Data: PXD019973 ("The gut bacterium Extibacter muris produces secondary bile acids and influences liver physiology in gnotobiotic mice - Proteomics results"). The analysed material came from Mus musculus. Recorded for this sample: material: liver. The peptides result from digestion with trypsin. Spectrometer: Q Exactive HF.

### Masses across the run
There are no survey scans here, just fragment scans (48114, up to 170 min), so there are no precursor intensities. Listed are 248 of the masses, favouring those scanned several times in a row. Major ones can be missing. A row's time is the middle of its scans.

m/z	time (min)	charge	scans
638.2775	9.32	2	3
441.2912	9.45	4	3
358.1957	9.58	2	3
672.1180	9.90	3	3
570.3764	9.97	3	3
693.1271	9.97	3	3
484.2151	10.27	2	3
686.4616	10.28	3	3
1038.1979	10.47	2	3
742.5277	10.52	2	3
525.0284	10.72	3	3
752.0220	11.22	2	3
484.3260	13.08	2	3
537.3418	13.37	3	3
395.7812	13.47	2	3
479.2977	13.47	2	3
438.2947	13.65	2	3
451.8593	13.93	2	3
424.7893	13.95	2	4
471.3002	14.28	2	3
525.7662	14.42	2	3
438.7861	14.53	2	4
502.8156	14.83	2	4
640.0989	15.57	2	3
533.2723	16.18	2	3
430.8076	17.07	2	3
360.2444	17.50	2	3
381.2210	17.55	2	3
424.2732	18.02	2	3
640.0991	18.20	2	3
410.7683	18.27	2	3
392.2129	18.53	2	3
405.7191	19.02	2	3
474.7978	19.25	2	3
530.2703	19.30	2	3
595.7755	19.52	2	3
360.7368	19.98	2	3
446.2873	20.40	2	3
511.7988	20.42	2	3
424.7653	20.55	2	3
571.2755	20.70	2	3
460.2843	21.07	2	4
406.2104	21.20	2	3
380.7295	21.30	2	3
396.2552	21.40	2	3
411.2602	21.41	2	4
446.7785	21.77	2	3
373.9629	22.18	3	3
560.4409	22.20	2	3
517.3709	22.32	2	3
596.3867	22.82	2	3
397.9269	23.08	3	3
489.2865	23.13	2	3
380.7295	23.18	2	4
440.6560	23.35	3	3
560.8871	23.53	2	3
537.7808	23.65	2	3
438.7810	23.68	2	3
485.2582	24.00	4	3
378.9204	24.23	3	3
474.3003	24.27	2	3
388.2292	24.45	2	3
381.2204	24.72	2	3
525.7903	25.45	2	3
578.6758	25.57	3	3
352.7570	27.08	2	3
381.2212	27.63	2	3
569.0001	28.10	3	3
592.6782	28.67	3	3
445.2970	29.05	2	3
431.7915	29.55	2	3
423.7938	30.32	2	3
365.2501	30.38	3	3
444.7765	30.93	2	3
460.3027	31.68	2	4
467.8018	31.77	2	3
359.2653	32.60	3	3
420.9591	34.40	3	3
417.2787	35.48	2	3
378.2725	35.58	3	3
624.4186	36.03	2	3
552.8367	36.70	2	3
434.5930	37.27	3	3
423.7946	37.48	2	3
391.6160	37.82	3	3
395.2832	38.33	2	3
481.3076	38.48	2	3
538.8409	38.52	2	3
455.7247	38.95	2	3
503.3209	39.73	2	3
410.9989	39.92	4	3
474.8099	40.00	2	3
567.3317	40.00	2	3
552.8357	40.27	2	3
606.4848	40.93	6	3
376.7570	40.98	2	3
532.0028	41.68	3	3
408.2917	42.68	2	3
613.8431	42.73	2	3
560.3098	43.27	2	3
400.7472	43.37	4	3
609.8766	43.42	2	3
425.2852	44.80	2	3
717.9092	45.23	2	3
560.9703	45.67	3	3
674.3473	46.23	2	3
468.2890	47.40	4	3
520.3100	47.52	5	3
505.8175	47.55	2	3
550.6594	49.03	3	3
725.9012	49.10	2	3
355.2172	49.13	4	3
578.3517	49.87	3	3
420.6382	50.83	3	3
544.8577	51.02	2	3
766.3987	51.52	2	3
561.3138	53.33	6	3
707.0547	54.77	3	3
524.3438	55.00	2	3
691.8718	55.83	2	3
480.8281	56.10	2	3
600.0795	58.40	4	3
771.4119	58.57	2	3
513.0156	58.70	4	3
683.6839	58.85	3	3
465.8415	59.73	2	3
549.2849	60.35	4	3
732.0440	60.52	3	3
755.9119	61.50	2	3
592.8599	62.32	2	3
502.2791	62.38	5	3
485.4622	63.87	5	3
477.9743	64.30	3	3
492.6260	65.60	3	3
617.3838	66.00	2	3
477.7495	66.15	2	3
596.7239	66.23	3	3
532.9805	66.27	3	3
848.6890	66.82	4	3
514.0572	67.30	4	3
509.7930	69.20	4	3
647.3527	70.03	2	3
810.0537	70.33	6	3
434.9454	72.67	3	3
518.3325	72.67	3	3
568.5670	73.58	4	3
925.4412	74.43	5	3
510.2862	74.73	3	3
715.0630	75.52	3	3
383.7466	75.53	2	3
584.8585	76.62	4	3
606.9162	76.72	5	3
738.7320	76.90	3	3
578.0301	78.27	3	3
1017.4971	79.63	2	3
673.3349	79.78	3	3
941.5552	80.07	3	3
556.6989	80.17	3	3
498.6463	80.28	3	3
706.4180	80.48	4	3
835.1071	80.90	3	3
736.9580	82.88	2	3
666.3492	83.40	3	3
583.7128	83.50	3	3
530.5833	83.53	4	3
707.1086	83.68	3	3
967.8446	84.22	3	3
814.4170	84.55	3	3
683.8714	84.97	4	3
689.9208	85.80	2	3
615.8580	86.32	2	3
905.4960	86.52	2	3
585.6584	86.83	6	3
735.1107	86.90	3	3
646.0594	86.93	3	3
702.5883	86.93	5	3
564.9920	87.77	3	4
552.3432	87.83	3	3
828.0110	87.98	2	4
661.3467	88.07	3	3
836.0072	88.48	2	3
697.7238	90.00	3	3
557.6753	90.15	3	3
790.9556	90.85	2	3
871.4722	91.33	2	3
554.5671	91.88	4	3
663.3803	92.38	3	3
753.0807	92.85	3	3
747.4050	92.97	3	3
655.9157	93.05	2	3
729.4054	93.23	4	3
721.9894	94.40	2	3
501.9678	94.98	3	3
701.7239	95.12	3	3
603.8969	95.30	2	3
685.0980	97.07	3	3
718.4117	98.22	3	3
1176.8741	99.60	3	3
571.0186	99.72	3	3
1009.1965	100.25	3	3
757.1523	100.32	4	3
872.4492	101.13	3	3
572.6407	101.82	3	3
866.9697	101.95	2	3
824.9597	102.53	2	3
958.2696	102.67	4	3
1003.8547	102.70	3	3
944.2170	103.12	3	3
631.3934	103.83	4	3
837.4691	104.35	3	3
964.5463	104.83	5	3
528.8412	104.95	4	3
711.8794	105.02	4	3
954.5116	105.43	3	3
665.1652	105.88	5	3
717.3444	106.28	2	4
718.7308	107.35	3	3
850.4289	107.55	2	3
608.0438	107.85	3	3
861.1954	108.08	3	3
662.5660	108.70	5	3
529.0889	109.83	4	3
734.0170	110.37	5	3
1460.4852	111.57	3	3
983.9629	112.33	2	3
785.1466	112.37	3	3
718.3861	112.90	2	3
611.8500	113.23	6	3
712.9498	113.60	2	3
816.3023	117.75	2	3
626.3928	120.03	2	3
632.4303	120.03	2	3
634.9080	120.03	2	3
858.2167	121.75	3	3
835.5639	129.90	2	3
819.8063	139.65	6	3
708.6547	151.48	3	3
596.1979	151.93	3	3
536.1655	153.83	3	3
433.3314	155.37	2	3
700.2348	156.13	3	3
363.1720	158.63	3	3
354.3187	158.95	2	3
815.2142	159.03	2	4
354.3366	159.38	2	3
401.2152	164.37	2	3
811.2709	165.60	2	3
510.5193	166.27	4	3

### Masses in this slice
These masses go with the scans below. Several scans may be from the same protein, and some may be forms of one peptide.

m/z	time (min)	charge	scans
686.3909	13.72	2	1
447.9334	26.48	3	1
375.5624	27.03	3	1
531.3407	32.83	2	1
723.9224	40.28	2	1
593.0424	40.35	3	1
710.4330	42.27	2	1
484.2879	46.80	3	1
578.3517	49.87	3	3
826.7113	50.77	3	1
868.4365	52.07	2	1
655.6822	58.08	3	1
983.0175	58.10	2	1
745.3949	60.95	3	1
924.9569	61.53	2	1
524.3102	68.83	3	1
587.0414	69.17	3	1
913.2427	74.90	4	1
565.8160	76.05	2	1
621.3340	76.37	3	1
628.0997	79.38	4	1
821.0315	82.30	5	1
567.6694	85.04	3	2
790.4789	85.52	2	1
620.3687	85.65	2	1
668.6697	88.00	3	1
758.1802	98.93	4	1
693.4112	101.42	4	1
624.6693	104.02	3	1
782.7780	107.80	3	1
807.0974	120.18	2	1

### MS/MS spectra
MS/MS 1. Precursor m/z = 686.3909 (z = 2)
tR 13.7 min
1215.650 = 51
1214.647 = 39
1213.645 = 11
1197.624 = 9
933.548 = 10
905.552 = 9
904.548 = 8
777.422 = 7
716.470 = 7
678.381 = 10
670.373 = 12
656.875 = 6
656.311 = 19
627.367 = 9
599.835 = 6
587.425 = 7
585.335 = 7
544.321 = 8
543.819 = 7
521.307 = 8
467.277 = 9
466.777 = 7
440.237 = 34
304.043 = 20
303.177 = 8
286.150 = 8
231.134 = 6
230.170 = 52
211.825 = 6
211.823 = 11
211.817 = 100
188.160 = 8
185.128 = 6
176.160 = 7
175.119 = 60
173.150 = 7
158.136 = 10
Suggested sequence: (tmt)-K(tmt)ESEHQR (95%)
Ion assignments: 175.119 y1+, 230.170 tag ion, 286.150 y2-NH3+, 303.177 y2+, 440.237 y3+, 466.777 b4++, 587.425 b1+, 656.311 y5+, 716.470 b2+

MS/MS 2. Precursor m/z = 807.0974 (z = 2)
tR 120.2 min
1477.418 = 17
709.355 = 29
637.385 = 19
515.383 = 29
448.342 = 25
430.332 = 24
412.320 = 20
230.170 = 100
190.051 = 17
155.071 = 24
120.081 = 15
Suggested sequence: unknown

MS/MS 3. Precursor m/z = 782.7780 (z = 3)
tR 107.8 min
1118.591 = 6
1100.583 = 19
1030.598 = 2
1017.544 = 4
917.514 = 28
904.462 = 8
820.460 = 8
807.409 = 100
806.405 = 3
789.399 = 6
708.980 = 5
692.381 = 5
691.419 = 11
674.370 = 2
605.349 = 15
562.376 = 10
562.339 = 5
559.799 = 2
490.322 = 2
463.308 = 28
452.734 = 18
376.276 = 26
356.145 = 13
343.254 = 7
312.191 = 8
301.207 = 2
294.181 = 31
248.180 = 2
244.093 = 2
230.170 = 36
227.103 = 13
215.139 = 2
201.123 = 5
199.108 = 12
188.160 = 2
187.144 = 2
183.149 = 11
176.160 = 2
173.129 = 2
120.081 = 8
Suggested sequence: (tmt)-LFDSDPITVVLPEEVSK(tmt) (99%)
Ion assignments: 120.081 imm(F), 173.129 TV-CO internal, 187.144 IT-CO internal, 199.108 PE-CO internal, 201.123 TV internal, 215.139 IT internal, 227.103 PE internal, 230.170 tag ion, 294.181 PIT-H2O internal, 312.191 PIT internal, 343.254 b1+, 356.145 PEE internal, 376.276 y1+, 463.308 y2+, 490.322 b2+, 562.376 y3+, 605.349 b3+, 674.370 b4-H2O+, 691.419 y4+, 692.381 b4+, 789.399 b5-H2O+, 807.409 b5+, 820.460 y5+, 904.462 b6+, 917.514 y6+, 1017.544 b7+, 1030.598 y7+, 1100.583 b8-H2O+, 1118.591 b8+

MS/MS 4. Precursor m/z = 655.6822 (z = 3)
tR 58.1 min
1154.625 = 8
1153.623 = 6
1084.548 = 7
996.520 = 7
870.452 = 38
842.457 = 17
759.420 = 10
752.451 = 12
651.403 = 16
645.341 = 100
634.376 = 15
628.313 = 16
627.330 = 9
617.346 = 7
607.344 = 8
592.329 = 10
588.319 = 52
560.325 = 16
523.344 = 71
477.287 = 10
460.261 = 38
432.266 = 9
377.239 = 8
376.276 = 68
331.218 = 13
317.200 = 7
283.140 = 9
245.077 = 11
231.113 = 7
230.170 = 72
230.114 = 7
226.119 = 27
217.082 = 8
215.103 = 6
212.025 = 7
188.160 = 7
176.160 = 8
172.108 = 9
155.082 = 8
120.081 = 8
Suggested sequence: (tmt)-TEQGPQVDETQFK(tmt) (99%)
Ion assignments: 120.081 imm(F), 155.082 GP internal, 215.103 VD internal, 217.082 DE-CO internal, 226.119 PQ internal, 230.114 TQ internal, 230.170 tag ion, 245.077 DE internal, 283.140 QGP internal, 331.218 b1+, 376.276 y1+, 432.266 a2+, 460.261 b2+, 523.344 y2+, 560.325 a3+, 588.319 b3+, 617.346 a4+, 627.330 b4-H2O+, 628.313 b4-NH3+, 634.376 y3-NH3+, 645.341 b4+, 651.403 y3+, 752.451 y4+, 842.457 a6+, 870.452 b6+, 996.520 y6+, 1084.548 b8+

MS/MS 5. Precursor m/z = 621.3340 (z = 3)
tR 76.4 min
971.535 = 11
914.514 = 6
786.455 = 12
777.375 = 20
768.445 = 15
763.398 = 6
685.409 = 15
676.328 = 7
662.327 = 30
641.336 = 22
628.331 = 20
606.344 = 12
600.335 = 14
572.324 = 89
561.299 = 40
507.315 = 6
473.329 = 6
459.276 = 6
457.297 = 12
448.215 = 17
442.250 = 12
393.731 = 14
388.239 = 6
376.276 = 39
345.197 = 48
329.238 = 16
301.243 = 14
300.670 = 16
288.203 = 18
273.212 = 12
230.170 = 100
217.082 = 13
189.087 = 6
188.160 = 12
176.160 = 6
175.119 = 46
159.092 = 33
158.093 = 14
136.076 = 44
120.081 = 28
Suggested sequence: (tmt)-VQDLTAGGITDIGSER picked at isotope +1 (99%)
Ion assignments: 158.093 y1-NH3+, 175.119 y1+, 230.170 tag ion, 301.243 a1+, 329.238 b1+, 448.215 y4+, 457.297 b2+, 561.299 y5+, 572.324 b3+, 676.328 y6+, 685.409 b4+, 768.445 b5-H2O+, 777.375 y7+, 786.455 b5+, 914.514 b7+, 971.535 b8+

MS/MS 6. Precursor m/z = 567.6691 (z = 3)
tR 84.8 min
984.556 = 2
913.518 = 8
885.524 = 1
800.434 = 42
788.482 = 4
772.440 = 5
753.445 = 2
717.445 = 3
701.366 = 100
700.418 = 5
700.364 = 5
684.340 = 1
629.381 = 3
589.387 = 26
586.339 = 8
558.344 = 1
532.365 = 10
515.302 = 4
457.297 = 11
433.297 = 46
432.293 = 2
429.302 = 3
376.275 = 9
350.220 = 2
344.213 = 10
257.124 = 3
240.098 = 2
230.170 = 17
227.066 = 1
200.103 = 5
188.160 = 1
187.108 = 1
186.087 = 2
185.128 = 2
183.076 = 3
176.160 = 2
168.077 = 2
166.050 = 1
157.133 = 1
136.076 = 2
Suggested sequence: (tmt)-NIEDVIAQGVGK(tmt) (99%)
Ion assignments: 157.133 IA-CO internal, 185.128 IA internal, 186.087 QG internal, 200.103 AQ internal, 230.170 tag ion, 257.124 AQG internal, 344.213 b1+, 376.275 y1+, 429.302 a2+, 433.297 y2+, 457.297 b2+, 532.365 y3+, 586.339 b3+, 589.387 y4+, 684.340 b4-NH3+, 700.418 y5-NH3+, 701.366 b4+, 717.445 y5+, 772.440 a5+, 788.482 y6+, 800.434 b5+, 885.524 a6+, 913.518 b6+, 984.556 b7+

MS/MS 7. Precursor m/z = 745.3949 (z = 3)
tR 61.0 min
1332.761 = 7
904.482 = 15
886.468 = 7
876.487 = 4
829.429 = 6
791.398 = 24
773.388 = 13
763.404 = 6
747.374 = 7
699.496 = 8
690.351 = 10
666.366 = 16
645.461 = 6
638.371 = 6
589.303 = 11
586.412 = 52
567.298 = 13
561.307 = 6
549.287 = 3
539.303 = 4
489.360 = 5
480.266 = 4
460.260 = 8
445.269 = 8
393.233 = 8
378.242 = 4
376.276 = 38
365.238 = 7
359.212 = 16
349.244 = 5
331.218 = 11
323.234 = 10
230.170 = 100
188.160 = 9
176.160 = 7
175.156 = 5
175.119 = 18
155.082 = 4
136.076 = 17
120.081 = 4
Suggested sequence: (tmt)-YSSVYGASVSDEDLK(tmt)R (99%)
Ion assignments: 136.076 imm(Y), 175.119 y1+, 230.170 tag ion, 323.234 y3++, 365.238 a1+, 393.233 b1+, 445.269 y5++, 480.266 b2+, 539.303 a3+, 549.287 b3-H2O+, 567.298 b3+, 638.371 a4+, 645.461 y3+, 666.366 b4+, 829.429 b5+

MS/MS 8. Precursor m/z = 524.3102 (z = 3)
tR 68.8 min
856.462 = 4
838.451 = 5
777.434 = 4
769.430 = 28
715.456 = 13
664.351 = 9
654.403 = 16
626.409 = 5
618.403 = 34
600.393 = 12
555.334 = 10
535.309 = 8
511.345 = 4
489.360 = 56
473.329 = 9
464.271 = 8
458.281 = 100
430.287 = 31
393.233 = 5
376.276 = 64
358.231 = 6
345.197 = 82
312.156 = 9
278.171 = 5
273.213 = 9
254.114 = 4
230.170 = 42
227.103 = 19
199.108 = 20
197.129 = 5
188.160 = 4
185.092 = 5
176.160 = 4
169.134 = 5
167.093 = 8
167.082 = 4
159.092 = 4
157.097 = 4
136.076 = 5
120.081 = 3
Suggested sequence: (tmt)-DIPVDSPELK(tmt) (99%)
Ion assignments: 157.097 SP-CO internal, 167.082 SP-H2O internal, 169.134 PV-CO internal, 185.092 SP internal, 197.129 PV internal, 199.108 PE-CO internal, 227.103 PE internal, 230.170 tag ion, 312.156 PVD internal, 345.197 b1+, 358.231 y4++, 376.276 y1+, 393.233 y5-NH3++, 430.287 a2+, 458.281 b2+, 489.360 y2+, 555.334 b3+, 600.393 y3-H2O+, 618.403 y3+, 626.409 a4+, 654.403 b4+, 715.456 y4+, 769.430 b5+, 838.451 b6-H2O+, 856.462 b6+

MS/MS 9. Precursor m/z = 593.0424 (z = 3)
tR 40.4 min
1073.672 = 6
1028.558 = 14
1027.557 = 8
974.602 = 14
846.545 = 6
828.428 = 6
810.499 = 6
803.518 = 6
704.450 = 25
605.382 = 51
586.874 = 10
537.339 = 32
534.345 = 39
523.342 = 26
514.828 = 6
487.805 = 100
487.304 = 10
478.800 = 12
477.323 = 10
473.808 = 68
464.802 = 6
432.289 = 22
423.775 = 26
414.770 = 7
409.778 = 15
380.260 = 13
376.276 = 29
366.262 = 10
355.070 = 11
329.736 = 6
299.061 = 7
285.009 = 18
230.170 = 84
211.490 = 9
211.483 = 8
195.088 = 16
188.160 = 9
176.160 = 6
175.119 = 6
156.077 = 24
Suggested sequence: (tmt)-K(tmt)ATSQVVAGTK(tmt) (99%)
Ion assignments: 230.170 tag ion, 329.736 b2++, 376.276 y1+, 380.260 b3++, 414.770 b4-H2O++, 423.775 b4++, 477.323 y2+, 478.800 b5-H2O++, 487.805 b5++, 534.345 y3+, 537.339 b6++, 586.874 b7++, 605.382 y4+, 704.450 y5+, 803.518 y6+, 846.545 b4+, 974.602 b5+, 1073.672 b6+

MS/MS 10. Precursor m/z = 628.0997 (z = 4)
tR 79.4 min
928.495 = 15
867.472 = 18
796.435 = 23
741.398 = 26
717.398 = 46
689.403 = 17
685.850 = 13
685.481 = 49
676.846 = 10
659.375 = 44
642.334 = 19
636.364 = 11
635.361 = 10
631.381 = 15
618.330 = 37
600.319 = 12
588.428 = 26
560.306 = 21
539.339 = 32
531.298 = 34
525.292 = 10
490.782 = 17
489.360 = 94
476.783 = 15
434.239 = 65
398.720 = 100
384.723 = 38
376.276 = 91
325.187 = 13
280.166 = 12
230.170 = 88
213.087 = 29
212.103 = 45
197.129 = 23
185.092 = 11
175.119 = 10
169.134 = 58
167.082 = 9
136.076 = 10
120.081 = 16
Suggested sequence: (tmt)-IGC(cam)VHAISTDSPDLEPVLK(tmt) (99%)
Ion assignments: 167.082 SP-H2O internal, 169.134 PV-CO internal, 185.092 SP internal, 197.129 PV internal, 213.087 PD internal, 230.170 tag ion, 376.276 y1+, 398.720 b5++, 434.239 b6++, 489.360 y2+, 490.782 b7++, 525.292 b8-H2O++, 560.306 b3+, 588.428 y3+, 631.381 a4+, 642.334 b10++, 659.375 b4+, 676.846 b11-H2O++, 685.481 y4+, 685.850 b11++, 796.435 b5+, 867.472 b6+

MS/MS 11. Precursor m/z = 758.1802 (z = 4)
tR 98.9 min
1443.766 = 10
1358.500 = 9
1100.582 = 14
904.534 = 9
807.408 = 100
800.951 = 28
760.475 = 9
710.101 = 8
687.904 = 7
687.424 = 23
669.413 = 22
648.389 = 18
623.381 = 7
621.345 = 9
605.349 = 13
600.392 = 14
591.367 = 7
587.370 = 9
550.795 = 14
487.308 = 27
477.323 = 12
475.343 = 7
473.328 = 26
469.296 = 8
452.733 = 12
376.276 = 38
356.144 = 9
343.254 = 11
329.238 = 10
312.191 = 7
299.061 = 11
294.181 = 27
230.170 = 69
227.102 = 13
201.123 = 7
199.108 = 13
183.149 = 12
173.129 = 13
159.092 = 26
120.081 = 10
Against scan 3, this peptide measures about 683.38 Da heavier. Recurring here: that scan's b1+, b3+, b5+ and y1+.
Suggested sequence: (tmt)-LFDSDPITVVLPEEVSK(tmt)DNPK(tmt) (90%)
Ion assignments: 120.081 imm(F), 230.170 tag ion, 294.181 PIT-H2O internal, 312.191 PIT internal, 343.254 b1+, 356.144 PEE internal, 376.276 y1+, 473.328 y2+, 587.370 y3+, 605.349 b3+, 623.381 y7++, 687.904 y8++, 800.951 y10++, 807.408 b5+, 1100.582 b8-H2O+

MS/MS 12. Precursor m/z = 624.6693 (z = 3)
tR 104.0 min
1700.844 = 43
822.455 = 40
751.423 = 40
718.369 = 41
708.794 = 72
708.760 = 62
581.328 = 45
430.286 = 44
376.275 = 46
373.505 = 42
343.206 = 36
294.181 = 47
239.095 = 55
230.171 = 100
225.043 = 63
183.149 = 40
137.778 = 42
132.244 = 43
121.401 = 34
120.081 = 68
Suggested sequence: unassigned

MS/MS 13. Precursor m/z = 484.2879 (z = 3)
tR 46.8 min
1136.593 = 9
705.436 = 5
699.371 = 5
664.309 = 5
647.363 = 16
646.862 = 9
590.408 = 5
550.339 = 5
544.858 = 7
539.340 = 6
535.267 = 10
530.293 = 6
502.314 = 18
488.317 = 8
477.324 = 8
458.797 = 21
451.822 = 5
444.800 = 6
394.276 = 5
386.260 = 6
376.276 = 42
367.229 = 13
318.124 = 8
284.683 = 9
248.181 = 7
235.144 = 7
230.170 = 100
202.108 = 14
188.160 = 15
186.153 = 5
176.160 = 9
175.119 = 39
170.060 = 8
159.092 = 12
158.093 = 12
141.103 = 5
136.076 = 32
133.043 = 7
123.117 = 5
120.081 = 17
Suggested sequence: (tmt)-SK(tmt)LESLC(cam)R (99%)
Ion assignments: 133.043 imm(C(cam)), 158.093 y1-NH3+, 175.119 y1+, 230.170 tag ion, 318.124 y2-NH3+, 394.276 b3++, 458.797 b4++, 502.314 b5++, 535.267 y4+, 550.339 b6-NH3++, 664.309 y5+

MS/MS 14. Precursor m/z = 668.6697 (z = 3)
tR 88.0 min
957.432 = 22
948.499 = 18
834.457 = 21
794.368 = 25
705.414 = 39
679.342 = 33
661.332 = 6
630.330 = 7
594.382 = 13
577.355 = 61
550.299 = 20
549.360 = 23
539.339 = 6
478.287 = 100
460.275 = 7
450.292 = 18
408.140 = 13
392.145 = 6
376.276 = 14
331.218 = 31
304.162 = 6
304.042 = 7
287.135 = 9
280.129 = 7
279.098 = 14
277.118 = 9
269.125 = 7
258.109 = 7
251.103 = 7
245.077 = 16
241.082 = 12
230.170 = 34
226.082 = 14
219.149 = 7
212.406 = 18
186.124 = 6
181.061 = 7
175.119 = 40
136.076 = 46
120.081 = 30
Suggested sequence: (tmt)-TFVQENVYDEFVER (99%)
Ion assignments: 120.081 imm(F), 136.076 imm(Y), 175.119 y1+, 230.170 tag ion, 245.077 DE internal, 251.103 YD-CO internal, 258.109 QE internal, 277.118 EF internal, 279.098 YD internal, 287.135 y2-NH3+, 304.162 y2+, 331.218 b1+, 392.145 DEF internal, 408.140 YDE internal, 450.292 a2+, 460.275 b2-H2O+, 478.287 b2+, 549.360 a3+, 550.299 y4+, 577.355 b3+, 661.332 y5-H2O+, 679.342 y5+, 705.414 b4+, 794.368 y6+, 834.457 b5+, 948.499 b6+, 957.432 y7+

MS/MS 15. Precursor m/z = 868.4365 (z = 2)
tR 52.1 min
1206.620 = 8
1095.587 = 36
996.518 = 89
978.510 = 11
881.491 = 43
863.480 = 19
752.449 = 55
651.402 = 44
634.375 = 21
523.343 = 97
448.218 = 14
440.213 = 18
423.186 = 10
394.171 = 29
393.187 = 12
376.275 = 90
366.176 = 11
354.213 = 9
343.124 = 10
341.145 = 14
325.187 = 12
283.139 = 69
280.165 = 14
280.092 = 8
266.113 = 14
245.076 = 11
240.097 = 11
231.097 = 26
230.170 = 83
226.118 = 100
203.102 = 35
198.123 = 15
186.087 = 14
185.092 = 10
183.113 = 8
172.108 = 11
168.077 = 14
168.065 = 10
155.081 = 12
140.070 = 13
Relative to scan 4, the neutral mass is about 229.17 Da lighter. The peaks in common include scan 4's y1+, y2+, y3+, y4+ and y6+. Moved by the same mass: scan 4's b2+ to 231.097.
Suggested sequence: TEQGPQVDETQFK(tmt) (99%)
Ion assignments: 155.081 GP internal, 186.087 QG internal, 198.123 PQ-CO internal, 203.102 a2+, 226.118 PQ internal, 230.170 tag ion, 231.097 b2+, 245.076 DE internal, 283.139 QGP internal, 325.187 PQV internal, 341.145 b3-H2O+, 376.275 y1+, 440.213 PQVD internal, 523.343 y2+, 634.375 y3-NH3+, 651.402 y3+, 752.449 y4+, 863.480 y5-H2O+, 881.491 y5+, 978.510 y6-H2O+, 996.518 y6+, 1095.587 y7+, 1206.620 y8-NH3+

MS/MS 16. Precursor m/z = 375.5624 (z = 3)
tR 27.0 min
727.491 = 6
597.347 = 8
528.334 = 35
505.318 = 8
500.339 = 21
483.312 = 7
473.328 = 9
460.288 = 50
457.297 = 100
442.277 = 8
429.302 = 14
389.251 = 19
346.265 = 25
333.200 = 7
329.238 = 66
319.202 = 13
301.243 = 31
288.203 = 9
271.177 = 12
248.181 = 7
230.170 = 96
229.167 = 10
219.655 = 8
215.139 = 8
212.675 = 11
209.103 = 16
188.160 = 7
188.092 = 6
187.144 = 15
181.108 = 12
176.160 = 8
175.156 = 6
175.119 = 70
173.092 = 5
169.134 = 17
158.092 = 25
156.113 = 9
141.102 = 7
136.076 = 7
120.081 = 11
Suggested sequence: (tmt)-VQAHATLR (99%)
Ion assignments: 158.092 y1-NH3+, 173.092 AT internal, 175.119 y1+, 181.108 AH-CO internal, 187.144 TL-CO internal, 209.103 AH internal, 215.139 TL internal, 230.170 tag ion, 271.177 y2-NH3+, 288.203 y2+, 301.243 a1+, 329.238 b1+, 333.200 b4++, 389.251 y3+, 429.302 a2+, 442.277 y4-H2O+, 457.297 b2+, 460.288 y4+, 500.339 a3+, 528.334 b3+, 597.347 y5+

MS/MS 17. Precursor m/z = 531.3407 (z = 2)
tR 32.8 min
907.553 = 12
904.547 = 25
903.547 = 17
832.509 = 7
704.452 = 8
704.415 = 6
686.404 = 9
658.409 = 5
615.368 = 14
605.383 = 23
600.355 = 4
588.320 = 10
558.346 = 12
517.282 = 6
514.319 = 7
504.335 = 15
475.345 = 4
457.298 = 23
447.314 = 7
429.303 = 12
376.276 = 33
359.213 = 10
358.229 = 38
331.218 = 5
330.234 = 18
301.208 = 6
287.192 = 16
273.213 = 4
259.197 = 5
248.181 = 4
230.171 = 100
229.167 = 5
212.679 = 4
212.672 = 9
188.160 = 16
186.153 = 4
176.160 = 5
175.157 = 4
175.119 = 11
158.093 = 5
Suggested sequence: (tmt)-GAVTGAK(tmt) (99%)
Ion assignments: 230.171 tag ion, 259.197 a1+, 287.192 b1+, 330.234 a2+, 358.229 b2+, 376.276 y1+, 429.303 a3+, 447.314 y2+, 457.298 b3+, 504.335 y3+, 558.346 b4+, 605.383 y4+, 615.368 b5+, 658.409 a6+, 686.404 b6+, 704.452 y5+

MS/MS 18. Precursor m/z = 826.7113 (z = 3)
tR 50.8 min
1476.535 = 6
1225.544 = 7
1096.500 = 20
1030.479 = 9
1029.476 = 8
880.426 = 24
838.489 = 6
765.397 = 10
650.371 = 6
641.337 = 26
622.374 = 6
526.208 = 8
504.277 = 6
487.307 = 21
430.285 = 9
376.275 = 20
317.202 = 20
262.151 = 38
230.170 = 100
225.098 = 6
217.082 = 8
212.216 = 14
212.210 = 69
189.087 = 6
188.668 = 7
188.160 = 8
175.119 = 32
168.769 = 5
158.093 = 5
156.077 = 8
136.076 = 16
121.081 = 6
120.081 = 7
Suggested sequence: (tmt)-SIGYDDTDESHC(cam)VEHIESR (90%)
Ion assignments: 136.076 imm(Y), 158.093 y1-NH3+, 175.119 y1+, 189.087 DT-CO internal, 217.082 DT internal, 225.098 SH internal, 230.170 tag ion, 262.151 y2+, 317.202 b1+, 430.285 b2+, 487.307 b3+, 504.277 y4+, 526.208 HC(cam)VE internal, 622.374 a4+, 641.337 y5+, 650.371 b4+, 765.397 b5+, 880.426 b6+, 1029.476 y8+, 1030.479 y8+ 13C, 1096.500 b8+, 1225.544 b9+

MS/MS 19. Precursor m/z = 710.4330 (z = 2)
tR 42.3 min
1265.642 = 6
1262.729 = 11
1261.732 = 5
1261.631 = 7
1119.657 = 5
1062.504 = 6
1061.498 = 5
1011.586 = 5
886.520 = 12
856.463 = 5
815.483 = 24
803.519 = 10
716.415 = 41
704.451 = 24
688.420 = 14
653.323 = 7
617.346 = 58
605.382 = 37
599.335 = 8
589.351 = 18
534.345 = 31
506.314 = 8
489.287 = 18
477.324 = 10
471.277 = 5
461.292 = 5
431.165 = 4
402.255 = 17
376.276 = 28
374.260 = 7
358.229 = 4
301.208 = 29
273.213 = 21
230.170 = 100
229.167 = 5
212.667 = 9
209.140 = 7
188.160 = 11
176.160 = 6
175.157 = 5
Compared with scan 9, this peptide measures about 357.25 Da lighter. The peaks in common include that scan's y1+, y2+, y3+, y4+, y5+ and y6+. Moved by the same mass: scan 9's b4+ to 489.287 (b3+ here), b5+ to 617.346 (b4+ here), b6+ to 716.415 (b5+ here).
Suggested sequence: (tmt)-ATSQVVAGTK(tmt) (99%)
Ion assignments: 230.170 tag ion, 273.213 a1+, 301.208 b1+, 374.260 a2+, 376.276 y1+, 402.255 b2+, 461.292 a3+, 471.277 b3-H2O+, 477.324 y2+, 489.287 b3+, 534.345 y3+, 589.351 a4+, 599.335 b4-H2O+, 605.382 y4+, 617.346 b4+, 688.420 a5+, 704.451 y5+, 716.415 b5+, 803.519 y6+, 815.483 b6+, 886.520 b7+, 1119.657 y9+

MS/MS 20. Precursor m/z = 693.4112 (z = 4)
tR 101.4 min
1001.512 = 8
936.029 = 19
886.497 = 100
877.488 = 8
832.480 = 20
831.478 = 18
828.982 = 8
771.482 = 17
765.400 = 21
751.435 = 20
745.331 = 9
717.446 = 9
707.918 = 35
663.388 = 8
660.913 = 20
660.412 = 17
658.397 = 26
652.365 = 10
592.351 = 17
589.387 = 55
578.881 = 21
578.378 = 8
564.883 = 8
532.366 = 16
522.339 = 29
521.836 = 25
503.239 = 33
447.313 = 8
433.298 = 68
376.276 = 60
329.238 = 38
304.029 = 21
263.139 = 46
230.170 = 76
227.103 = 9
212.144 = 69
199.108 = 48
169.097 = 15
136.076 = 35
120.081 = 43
Against scan 6, the neutral mass is about 1069.63 Da heavier. The peaks in common include that scan's y1+, y2+, y3+, y4+ and y5+.
Suggested sequence: (tmt)-VISELNGK(tmt)NIEDVIAQGVGK(tmt) (90%)
Ion assignments: 230.170 tag ion, 329.238 b1+, 376.276 y1+, 433.298 y2+, 532.366 y3+, 589.387 y4+, 658.397 b4+, 717.446 y5+, 771.482 b5+, 877.488 b12-NH3++

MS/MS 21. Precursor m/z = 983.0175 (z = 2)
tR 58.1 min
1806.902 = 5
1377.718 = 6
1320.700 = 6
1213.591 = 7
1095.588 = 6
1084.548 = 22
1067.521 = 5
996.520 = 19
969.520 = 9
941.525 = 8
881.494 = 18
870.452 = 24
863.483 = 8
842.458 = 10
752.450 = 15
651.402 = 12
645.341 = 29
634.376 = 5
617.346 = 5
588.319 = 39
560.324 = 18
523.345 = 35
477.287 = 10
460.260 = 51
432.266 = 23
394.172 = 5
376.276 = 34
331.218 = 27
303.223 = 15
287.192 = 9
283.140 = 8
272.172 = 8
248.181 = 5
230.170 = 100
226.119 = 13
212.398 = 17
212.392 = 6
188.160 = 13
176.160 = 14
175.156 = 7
The same neutral mass as scan 4, in a different charge state and at about the same time. Recurring here: scan 4's b4+, b6+, b8+, y1+, y2+, y3+, y4+ and y6+.
Suggested sequence: (tmt)-TEQGPQVDETQFK(tmt) (99%)
Ion assignments: 226.119 PQ internal, 230.170 tag ion, 283.140 QGP internal, 303.223 a1+, 331.218 b1+, 376.276 y1+, 432.266 a2+, 460.260 b2+, 523.345 y2+, 560.324 a3+, 588.319 b3+, 617.346 a4+, 634.376 y3-NH3+, 645.341 b4+, 651.402 y3+, 752.450 y4+, 842.458 a6+, 863.483 y5-H2O+, 870.452 b6+, 881.494 y5+, 941.525 a7+, 969.520 b7+, 996.520 y6+, 1067.521 b8-NH3+, 1084.548 b8+, 1095.588 y7+, 1213.591 b9+, 1320.700 y9+, 1377.718 y10+

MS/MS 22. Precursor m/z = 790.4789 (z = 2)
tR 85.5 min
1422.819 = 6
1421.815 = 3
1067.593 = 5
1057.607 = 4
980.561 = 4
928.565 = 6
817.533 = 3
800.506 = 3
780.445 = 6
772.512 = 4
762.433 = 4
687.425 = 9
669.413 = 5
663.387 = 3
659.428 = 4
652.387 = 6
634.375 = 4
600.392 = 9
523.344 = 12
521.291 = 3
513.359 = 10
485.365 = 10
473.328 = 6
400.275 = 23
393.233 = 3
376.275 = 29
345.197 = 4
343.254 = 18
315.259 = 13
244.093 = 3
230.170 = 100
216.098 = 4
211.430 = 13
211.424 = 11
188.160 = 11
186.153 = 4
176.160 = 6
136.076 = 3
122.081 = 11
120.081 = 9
Suggested sequence: (tmt)-LGISSLQEFK(tmt) (99%)
Ion assignments: 120.081 imm(F), 230.170 tag ion, 315.259 a1+, 343.254 b1+, 376.275 y1+, 400.275 b2+, 485.365 a3+, 513.359 b3+, 523.344 y2+, 600.392 b4+, 634.375 y3-H2O+, 652.387 y3+, 659.428 a5+, 669.413 b5-H2O+, 687.425 b5+, 762.433 y4-H2O+, 772.512 a6+, 780.445 y4+, 800.506 b6+, 928.565 b7+, 980.561 y6+, 1057.607 b8+, 1067.593 y7+

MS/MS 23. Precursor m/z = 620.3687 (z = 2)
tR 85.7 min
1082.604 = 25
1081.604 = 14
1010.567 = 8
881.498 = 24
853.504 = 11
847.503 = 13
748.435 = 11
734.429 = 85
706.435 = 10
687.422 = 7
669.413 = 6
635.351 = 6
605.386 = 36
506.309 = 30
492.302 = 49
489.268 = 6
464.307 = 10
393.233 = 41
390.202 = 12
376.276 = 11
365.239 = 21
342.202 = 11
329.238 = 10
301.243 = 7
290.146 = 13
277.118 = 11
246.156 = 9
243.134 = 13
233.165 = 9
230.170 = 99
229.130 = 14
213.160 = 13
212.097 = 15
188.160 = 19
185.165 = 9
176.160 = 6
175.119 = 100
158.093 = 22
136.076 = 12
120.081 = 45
Suggested sequence: (tmt)-YVIEFIAR (99%)
Ion assignments: 120.081 imm(F), 136.076 imm(Y), 158.093 y1-NH3+, 175.119 y1+, 185.165 VI-CO internal, 213.160 VI internal, 229.130 y2-NH3+, 230.170 tag ion, 243.134 IE internal, 246.156 y2+, 277.118 EF internal, 342.202 VIE internal, 365.239 a1+, 390.202 IEF internal, 393.233 b1+, 464.307 a2+, 489.268 VIEF internal, 492.302 b2+, 506.309 y4+, 605.386 b3+, 635.351 y5+, 706.435 a4+, 734.429 b4+, 748.435 y6+, 847.503 y7+, 853.504 a5+, 881.498 b5+

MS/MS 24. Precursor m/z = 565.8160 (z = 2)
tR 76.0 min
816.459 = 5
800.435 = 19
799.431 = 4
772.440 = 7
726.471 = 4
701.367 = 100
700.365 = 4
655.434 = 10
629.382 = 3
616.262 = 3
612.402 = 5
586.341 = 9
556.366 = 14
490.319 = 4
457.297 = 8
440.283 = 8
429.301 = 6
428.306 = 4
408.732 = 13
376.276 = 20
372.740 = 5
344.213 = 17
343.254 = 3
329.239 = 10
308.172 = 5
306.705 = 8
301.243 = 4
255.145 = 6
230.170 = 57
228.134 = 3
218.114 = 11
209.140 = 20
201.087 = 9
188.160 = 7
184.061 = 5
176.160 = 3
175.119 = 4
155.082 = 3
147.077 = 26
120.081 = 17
Relative to scan 6, the neutral mass is about 570.37 Da lighter. Shared peaks include scan 6's b1+, b2+, b3+, b4+ and b5+. Shifted by that mass: that scan's y5+ to 147.077 (y1+ here), y6+ to 218.114 (y2+ here).
Suggested sequence: (tmt)-NIEDVIAQ (99%)
Ion assignments: 147.077 y1+, 201.087 y2-NH3+, 218.114 y2+, 230.170 tag ion, 344.213 b1+, 429.301 a2+, 457.297 b2+, 586.341 b3+, 701.367 b4+, 772.440 a5+, 800.435 b5+

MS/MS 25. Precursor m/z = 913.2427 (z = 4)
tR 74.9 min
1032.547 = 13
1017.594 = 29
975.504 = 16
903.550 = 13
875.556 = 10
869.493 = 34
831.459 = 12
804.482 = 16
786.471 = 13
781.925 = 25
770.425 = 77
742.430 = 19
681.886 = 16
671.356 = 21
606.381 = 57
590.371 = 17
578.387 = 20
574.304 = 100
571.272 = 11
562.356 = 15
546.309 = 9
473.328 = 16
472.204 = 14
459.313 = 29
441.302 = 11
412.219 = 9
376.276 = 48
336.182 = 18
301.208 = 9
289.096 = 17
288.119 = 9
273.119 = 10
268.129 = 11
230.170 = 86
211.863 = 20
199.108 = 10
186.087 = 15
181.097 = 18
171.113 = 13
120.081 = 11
Suggested sequence: K(tmt)TFPTVNPSTGEVIC(cam)QVAEGNK(tmt)EDVDK(tmt) (90%)
Ion assignments: 120.081 imm(F), 230.170 tag ion, 288.119 TGE internal, 376.276 y1+, 412.219 PTVN internal, 441.302 b2-H2O+, 459.313 b2+, 472.204 PSTGE internal, 571.272 PSTGEV internal, 578.387 a3+, 590.371 y3+, 606.381 b3+, 681.886 y8++, 781.925 y10++, 786.471 b5-H2O+, 804.482 b5+, 831.459 y11++, 875.556 a6+, 903.550 b6+, 975.504 y13++, 1017.594 b7+

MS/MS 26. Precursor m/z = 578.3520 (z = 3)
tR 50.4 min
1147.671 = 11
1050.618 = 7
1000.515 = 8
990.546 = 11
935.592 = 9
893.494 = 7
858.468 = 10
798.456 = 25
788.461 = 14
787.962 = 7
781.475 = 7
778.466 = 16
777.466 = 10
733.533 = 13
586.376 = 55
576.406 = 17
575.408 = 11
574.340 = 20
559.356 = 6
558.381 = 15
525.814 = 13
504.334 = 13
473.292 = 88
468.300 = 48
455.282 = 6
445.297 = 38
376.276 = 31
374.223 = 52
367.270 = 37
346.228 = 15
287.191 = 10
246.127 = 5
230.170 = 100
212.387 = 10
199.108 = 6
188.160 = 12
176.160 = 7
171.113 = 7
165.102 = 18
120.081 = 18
Suggested sequence: unknown

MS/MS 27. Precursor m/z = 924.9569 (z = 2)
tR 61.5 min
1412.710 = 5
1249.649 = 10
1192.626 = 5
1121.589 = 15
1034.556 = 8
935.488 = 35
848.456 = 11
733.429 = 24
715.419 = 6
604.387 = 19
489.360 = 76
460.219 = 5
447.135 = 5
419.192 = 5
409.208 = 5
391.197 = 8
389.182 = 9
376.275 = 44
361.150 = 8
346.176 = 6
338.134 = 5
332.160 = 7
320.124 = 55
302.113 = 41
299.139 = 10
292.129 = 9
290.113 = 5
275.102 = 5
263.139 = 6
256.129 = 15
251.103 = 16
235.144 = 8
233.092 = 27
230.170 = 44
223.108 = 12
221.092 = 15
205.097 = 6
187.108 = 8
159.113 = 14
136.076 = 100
Suggested sequence: YSSVYGASVSDEDLK(tmt) (99%)
Ion assignments: 136.076 imm(Y), 159.113 SV-CO internal, 187.108 SV internal, 221.092 YG internal, 223.108 a2+, 230.170 tag ion, 233.092 b2-H2O+, 235.144 VY-CO internal, 251.103 b2+, 263.139 VY internal, 292.129 YGA internal, 320.124 b3-H2O+, 338.134 b3+, 376.275 y1+, 391.197 VYGA internal, 419.192 b4-H2O+, 447.135 SDED internal, 489.360 y2+, 604.387 y3+, 715.419 y4-H2O+, 733.429 y4+, 848.456 y5+, 935.488 y6+, 1034.556 y7+, 1121.589 y8+, 1192.626 y9+, 1249.649 y10+, 1412.710 y11+

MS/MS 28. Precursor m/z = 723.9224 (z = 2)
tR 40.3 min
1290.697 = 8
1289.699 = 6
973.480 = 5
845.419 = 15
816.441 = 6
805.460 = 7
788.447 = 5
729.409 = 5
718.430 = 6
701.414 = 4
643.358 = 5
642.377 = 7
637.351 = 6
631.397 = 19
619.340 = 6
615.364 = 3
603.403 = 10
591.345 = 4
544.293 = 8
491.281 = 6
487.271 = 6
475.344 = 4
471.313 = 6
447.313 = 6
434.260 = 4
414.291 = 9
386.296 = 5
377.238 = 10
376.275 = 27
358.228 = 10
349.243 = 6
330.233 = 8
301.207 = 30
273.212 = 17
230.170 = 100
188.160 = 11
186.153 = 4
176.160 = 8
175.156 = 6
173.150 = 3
Suggested sequence: (tmt)-ALGGNSSPSAK(tmt) (99%)
Ion assignments: 230.170 tag ion, 273.212 a1+, 301.207 b1+, 376.275 y1+, 386.296 a2+, 414.291 b2+, 447.313 y2+, 471.313 b3+, 631.397 y4+, 642.377 b5+, 701.414 a6+, 718.430 y5+, 729.409 b6+, 788.447 a7+, 805.460 y6+, 816.441 b7+

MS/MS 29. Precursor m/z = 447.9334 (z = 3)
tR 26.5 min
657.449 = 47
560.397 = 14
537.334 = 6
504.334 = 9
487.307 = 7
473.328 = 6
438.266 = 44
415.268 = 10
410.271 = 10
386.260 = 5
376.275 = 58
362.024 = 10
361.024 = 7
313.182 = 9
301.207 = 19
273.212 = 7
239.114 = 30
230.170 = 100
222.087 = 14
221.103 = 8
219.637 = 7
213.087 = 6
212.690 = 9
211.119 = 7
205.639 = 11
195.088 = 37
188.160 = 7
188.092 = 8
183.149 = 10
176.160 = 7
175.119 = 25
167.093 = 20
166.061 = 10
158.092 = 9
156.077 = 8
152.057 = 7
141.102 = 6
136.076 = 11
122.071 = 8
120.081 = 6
Suggested sequence: (tmt)-AHVETAQK(tmt) (98%)
Ion assignments: 219.637 b2++, 230.170 tag ion, 273.212 a1+, 301.207 b1+, 376.275 y1+, 410.271 a2+, 438.266 b2+, 487.307 y2-NH3+, 504.334 y2+, 537.334 b3+

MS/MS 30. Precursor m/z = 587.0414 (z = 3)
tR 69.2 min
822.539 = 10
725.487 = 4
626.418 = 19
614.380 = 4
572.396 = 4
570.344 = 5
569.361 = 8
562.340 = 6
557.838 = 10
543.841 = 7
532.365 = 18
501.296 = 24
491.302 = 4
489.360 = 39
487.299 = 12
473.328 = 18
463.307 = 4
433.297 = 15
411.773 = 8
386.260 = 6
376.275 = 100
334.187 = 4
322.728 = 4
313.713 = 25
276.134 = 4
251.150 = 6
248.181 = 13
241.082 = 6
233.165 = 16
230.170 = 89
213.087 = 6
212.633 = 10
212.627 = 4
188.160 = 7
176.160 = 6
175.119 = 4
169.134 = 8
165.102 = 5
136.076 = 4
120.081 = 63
Suggested sequence: (tmt)-GK(tmt)PMELIVGK(tmt) (99%)
Ion assignments: 230.170 tag ion, 322.728 b2++, 376.275 y1+, 433.297 y2+, 501.296 b5++, 532.365 y3+, 557.838 b6++, 614.380 b7++

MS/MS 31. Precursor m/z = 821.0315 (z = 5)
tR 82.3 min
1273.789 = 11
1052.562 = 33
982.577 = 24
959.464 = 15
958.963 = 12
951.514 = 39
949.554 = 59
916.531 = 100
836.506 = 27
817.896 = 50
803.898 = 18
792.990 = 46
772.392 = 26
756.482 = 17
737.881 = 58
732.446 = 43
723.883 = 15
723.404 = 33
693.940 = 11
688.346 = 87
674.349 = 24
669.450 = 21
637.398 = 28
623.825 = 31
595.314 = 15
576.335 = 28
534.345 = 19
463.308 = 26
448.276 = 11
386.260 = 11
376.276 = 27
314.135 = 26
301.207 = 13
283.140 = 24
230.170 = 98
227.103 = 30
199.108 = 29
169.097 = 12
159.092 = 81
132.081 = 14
Suggested sequence: (tmt)-AFQFVETHGEVC(cam)PANWTPESPTIK(tmt)PSPTASK(tmt) (99%)
Ion assignments: 159.092 imm(W), 169.097 PA internal, 199.108 TP internal, 227.103 PE internal, 230.170 tag ion, 283.140 PAN internal, 301.207 b1+, 314.135 PES internal, 376.276 y1+, 448.276 b2+, 463.308 y2+, 534.345 y3+, 576.335 b3+, 595.314 b8++, 623.825 b9++, 637.398 y8++, 669.450 PTIK(tmt) internal, 688.346 b10++, 693.940 y9++, 723.404 b4+, 732.446 y5+, 737.881 b11++, 792.990 y11++, 817.896 b12++, 836.506 y12++, 916.531 y7+, 949.554 y14++, 951.514 b6+, 958.963 b15++, 959.464 b15++ 13C, 1052.562 b7+, 1273.789 y8+

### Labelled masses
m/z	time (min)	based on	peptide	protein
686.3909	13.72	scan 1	(tmt)-K(tmt)ESEHQR	Chchd3
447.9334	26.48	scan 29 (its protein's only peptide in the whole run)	(tmt)-AHVETAQK(tmt)	Lrrc57 (rests on one peptide)
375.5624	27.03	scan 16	(tmt)-VQAHATLR	Dpyd
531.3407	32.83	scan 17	(tmt)-GAVTGAK(tmt)	Plin2
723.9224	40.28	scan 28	(tmt)-ALGGNSSPSAK(tmt)	Rplp2
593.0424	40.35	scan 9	(tmt)-K(tmt)ATSQVVAGTK(tmt)	Kng1
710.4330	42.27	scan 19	(tmt)-ATSQVVAGTK(tmt)	Kng1
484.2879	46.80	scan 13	(tmt)-SK(tmt)LESLC(cam)R	Txlna (or a close relative)
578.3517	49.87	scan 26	unknown	-
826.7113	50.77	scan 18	(tmt)-SIGYDDTDESHC(cam)VEHIESR	Plin2
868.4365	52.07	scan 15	TEQGPQVDETQFK(tmt)	Aldh2
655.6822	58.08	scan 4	(tmt)-TEQGPQVDETQFK(tmt)	Aldh2
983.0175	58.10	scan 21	(tmt)-TEQGPQVDETQFK(tmt)	Aldh2
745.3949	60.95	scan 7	(tmt)-YSSVYGASVSDEDLK(tmt)R	Chchd3
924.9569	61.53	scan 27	YSSVYGASVSDEDLK(tmt)	Chchd3
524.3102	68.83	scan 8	(tmt)-DIPVDSPELK(tmt)	Kng1
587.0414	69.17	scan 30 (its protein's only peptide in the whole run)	(tmt)-GK(tmt)PMELIVGK(tmt)	Aip (rests on one peptide)
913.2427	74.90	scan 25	K(tmt)TFPTVNPSTGEVIC(cam)QVAEGNK(tmt)EDVDK(tmt)	Aldh2
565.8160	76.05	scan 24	(tmt)-NIEDVIAQ	Rplp2
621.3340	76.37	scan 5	(tmt)-VQDLTAGGITDIGSER picked at isotope +1	Txlna
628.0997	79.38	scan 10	(tmt)-IGC(cam)VHAISTDSPDLEPVLK(tmt)	Kng1
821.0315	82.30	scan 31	(tmt)-AFQFVETHGEVC(cam)PANWTPESPTIK(tmt)PSPTASK(tmt)	Prdx3
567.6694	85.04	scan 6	(tmt)-NIEDVIAQGVGK(tmt)	Rplp2
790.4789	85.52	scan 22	(tmt)-LGISSLQEFK(tmt)	Tpd52
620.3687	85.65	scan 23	(tmt)-YVIEFIAR	Kng1
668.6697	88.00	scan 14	(tmt)-TFVQENVYDEFVER	Aldh2
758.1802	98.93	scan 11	(tmt)-LFDSDPITVVLPEEVSK(tmt)DNPK(tmt)	Clu
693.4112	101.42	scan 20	(tmt)-VISELNGK(tmt)NIEDVIAQGVGK(tmt)	Rplp2
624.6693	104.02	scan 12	unknown	-
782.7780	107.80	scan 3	(tmt)-LFDSDPITVVLPEEVSK(tmt)	Clu
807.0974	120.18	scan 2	unknown	-

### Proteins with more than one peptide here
- Scans 1, 7 and 27: 3 peptides of MICOS complex subunit Mic19 (Chchd3, Q9CRB9). These scans cover residues 49-64 and 77-83 of its 227 residues.
- Scans 3 and 11: 2 peptides of Clusterin (Clu, Q06890). These scans cover residues 408-428 of its 448 residues.
- Scans 4, 14, 15, 21 and 25: 3 peptides of Aldehyde dehydrogenase, mitochondrial (Aldh2, P47738). These scans cover residues 54-80, 327-340 and 358-370 of its 519 residues.
- Scans 5 and 13: 2 peptides of Alpha-taxilin (Txlna, Q6PAM1). These scans cover residues 239-246 and 485-500 of its 554 residues. 1 of the peptides could also come from a close relative.
- Scans 6, 20, 24 and 28: 4 peptides of Large ribosomal subunit protein P2 (Rplp2, P99027). These scans cover residues 11-21 and 42-61 of its 115 residues.
- Scans 8, 9, 10, 19 and 23: 5 peptides of Kininogen-1 (Kng1, O08677). These scans cover residues 142-160, 269-278 and 305-323 of its 661 residues.
- Scans 17 and 18: 2 peptides of Perilipin-2 (Plin2, P43883). These scans cover residues 110-116 and 289-307 of its 425 residues.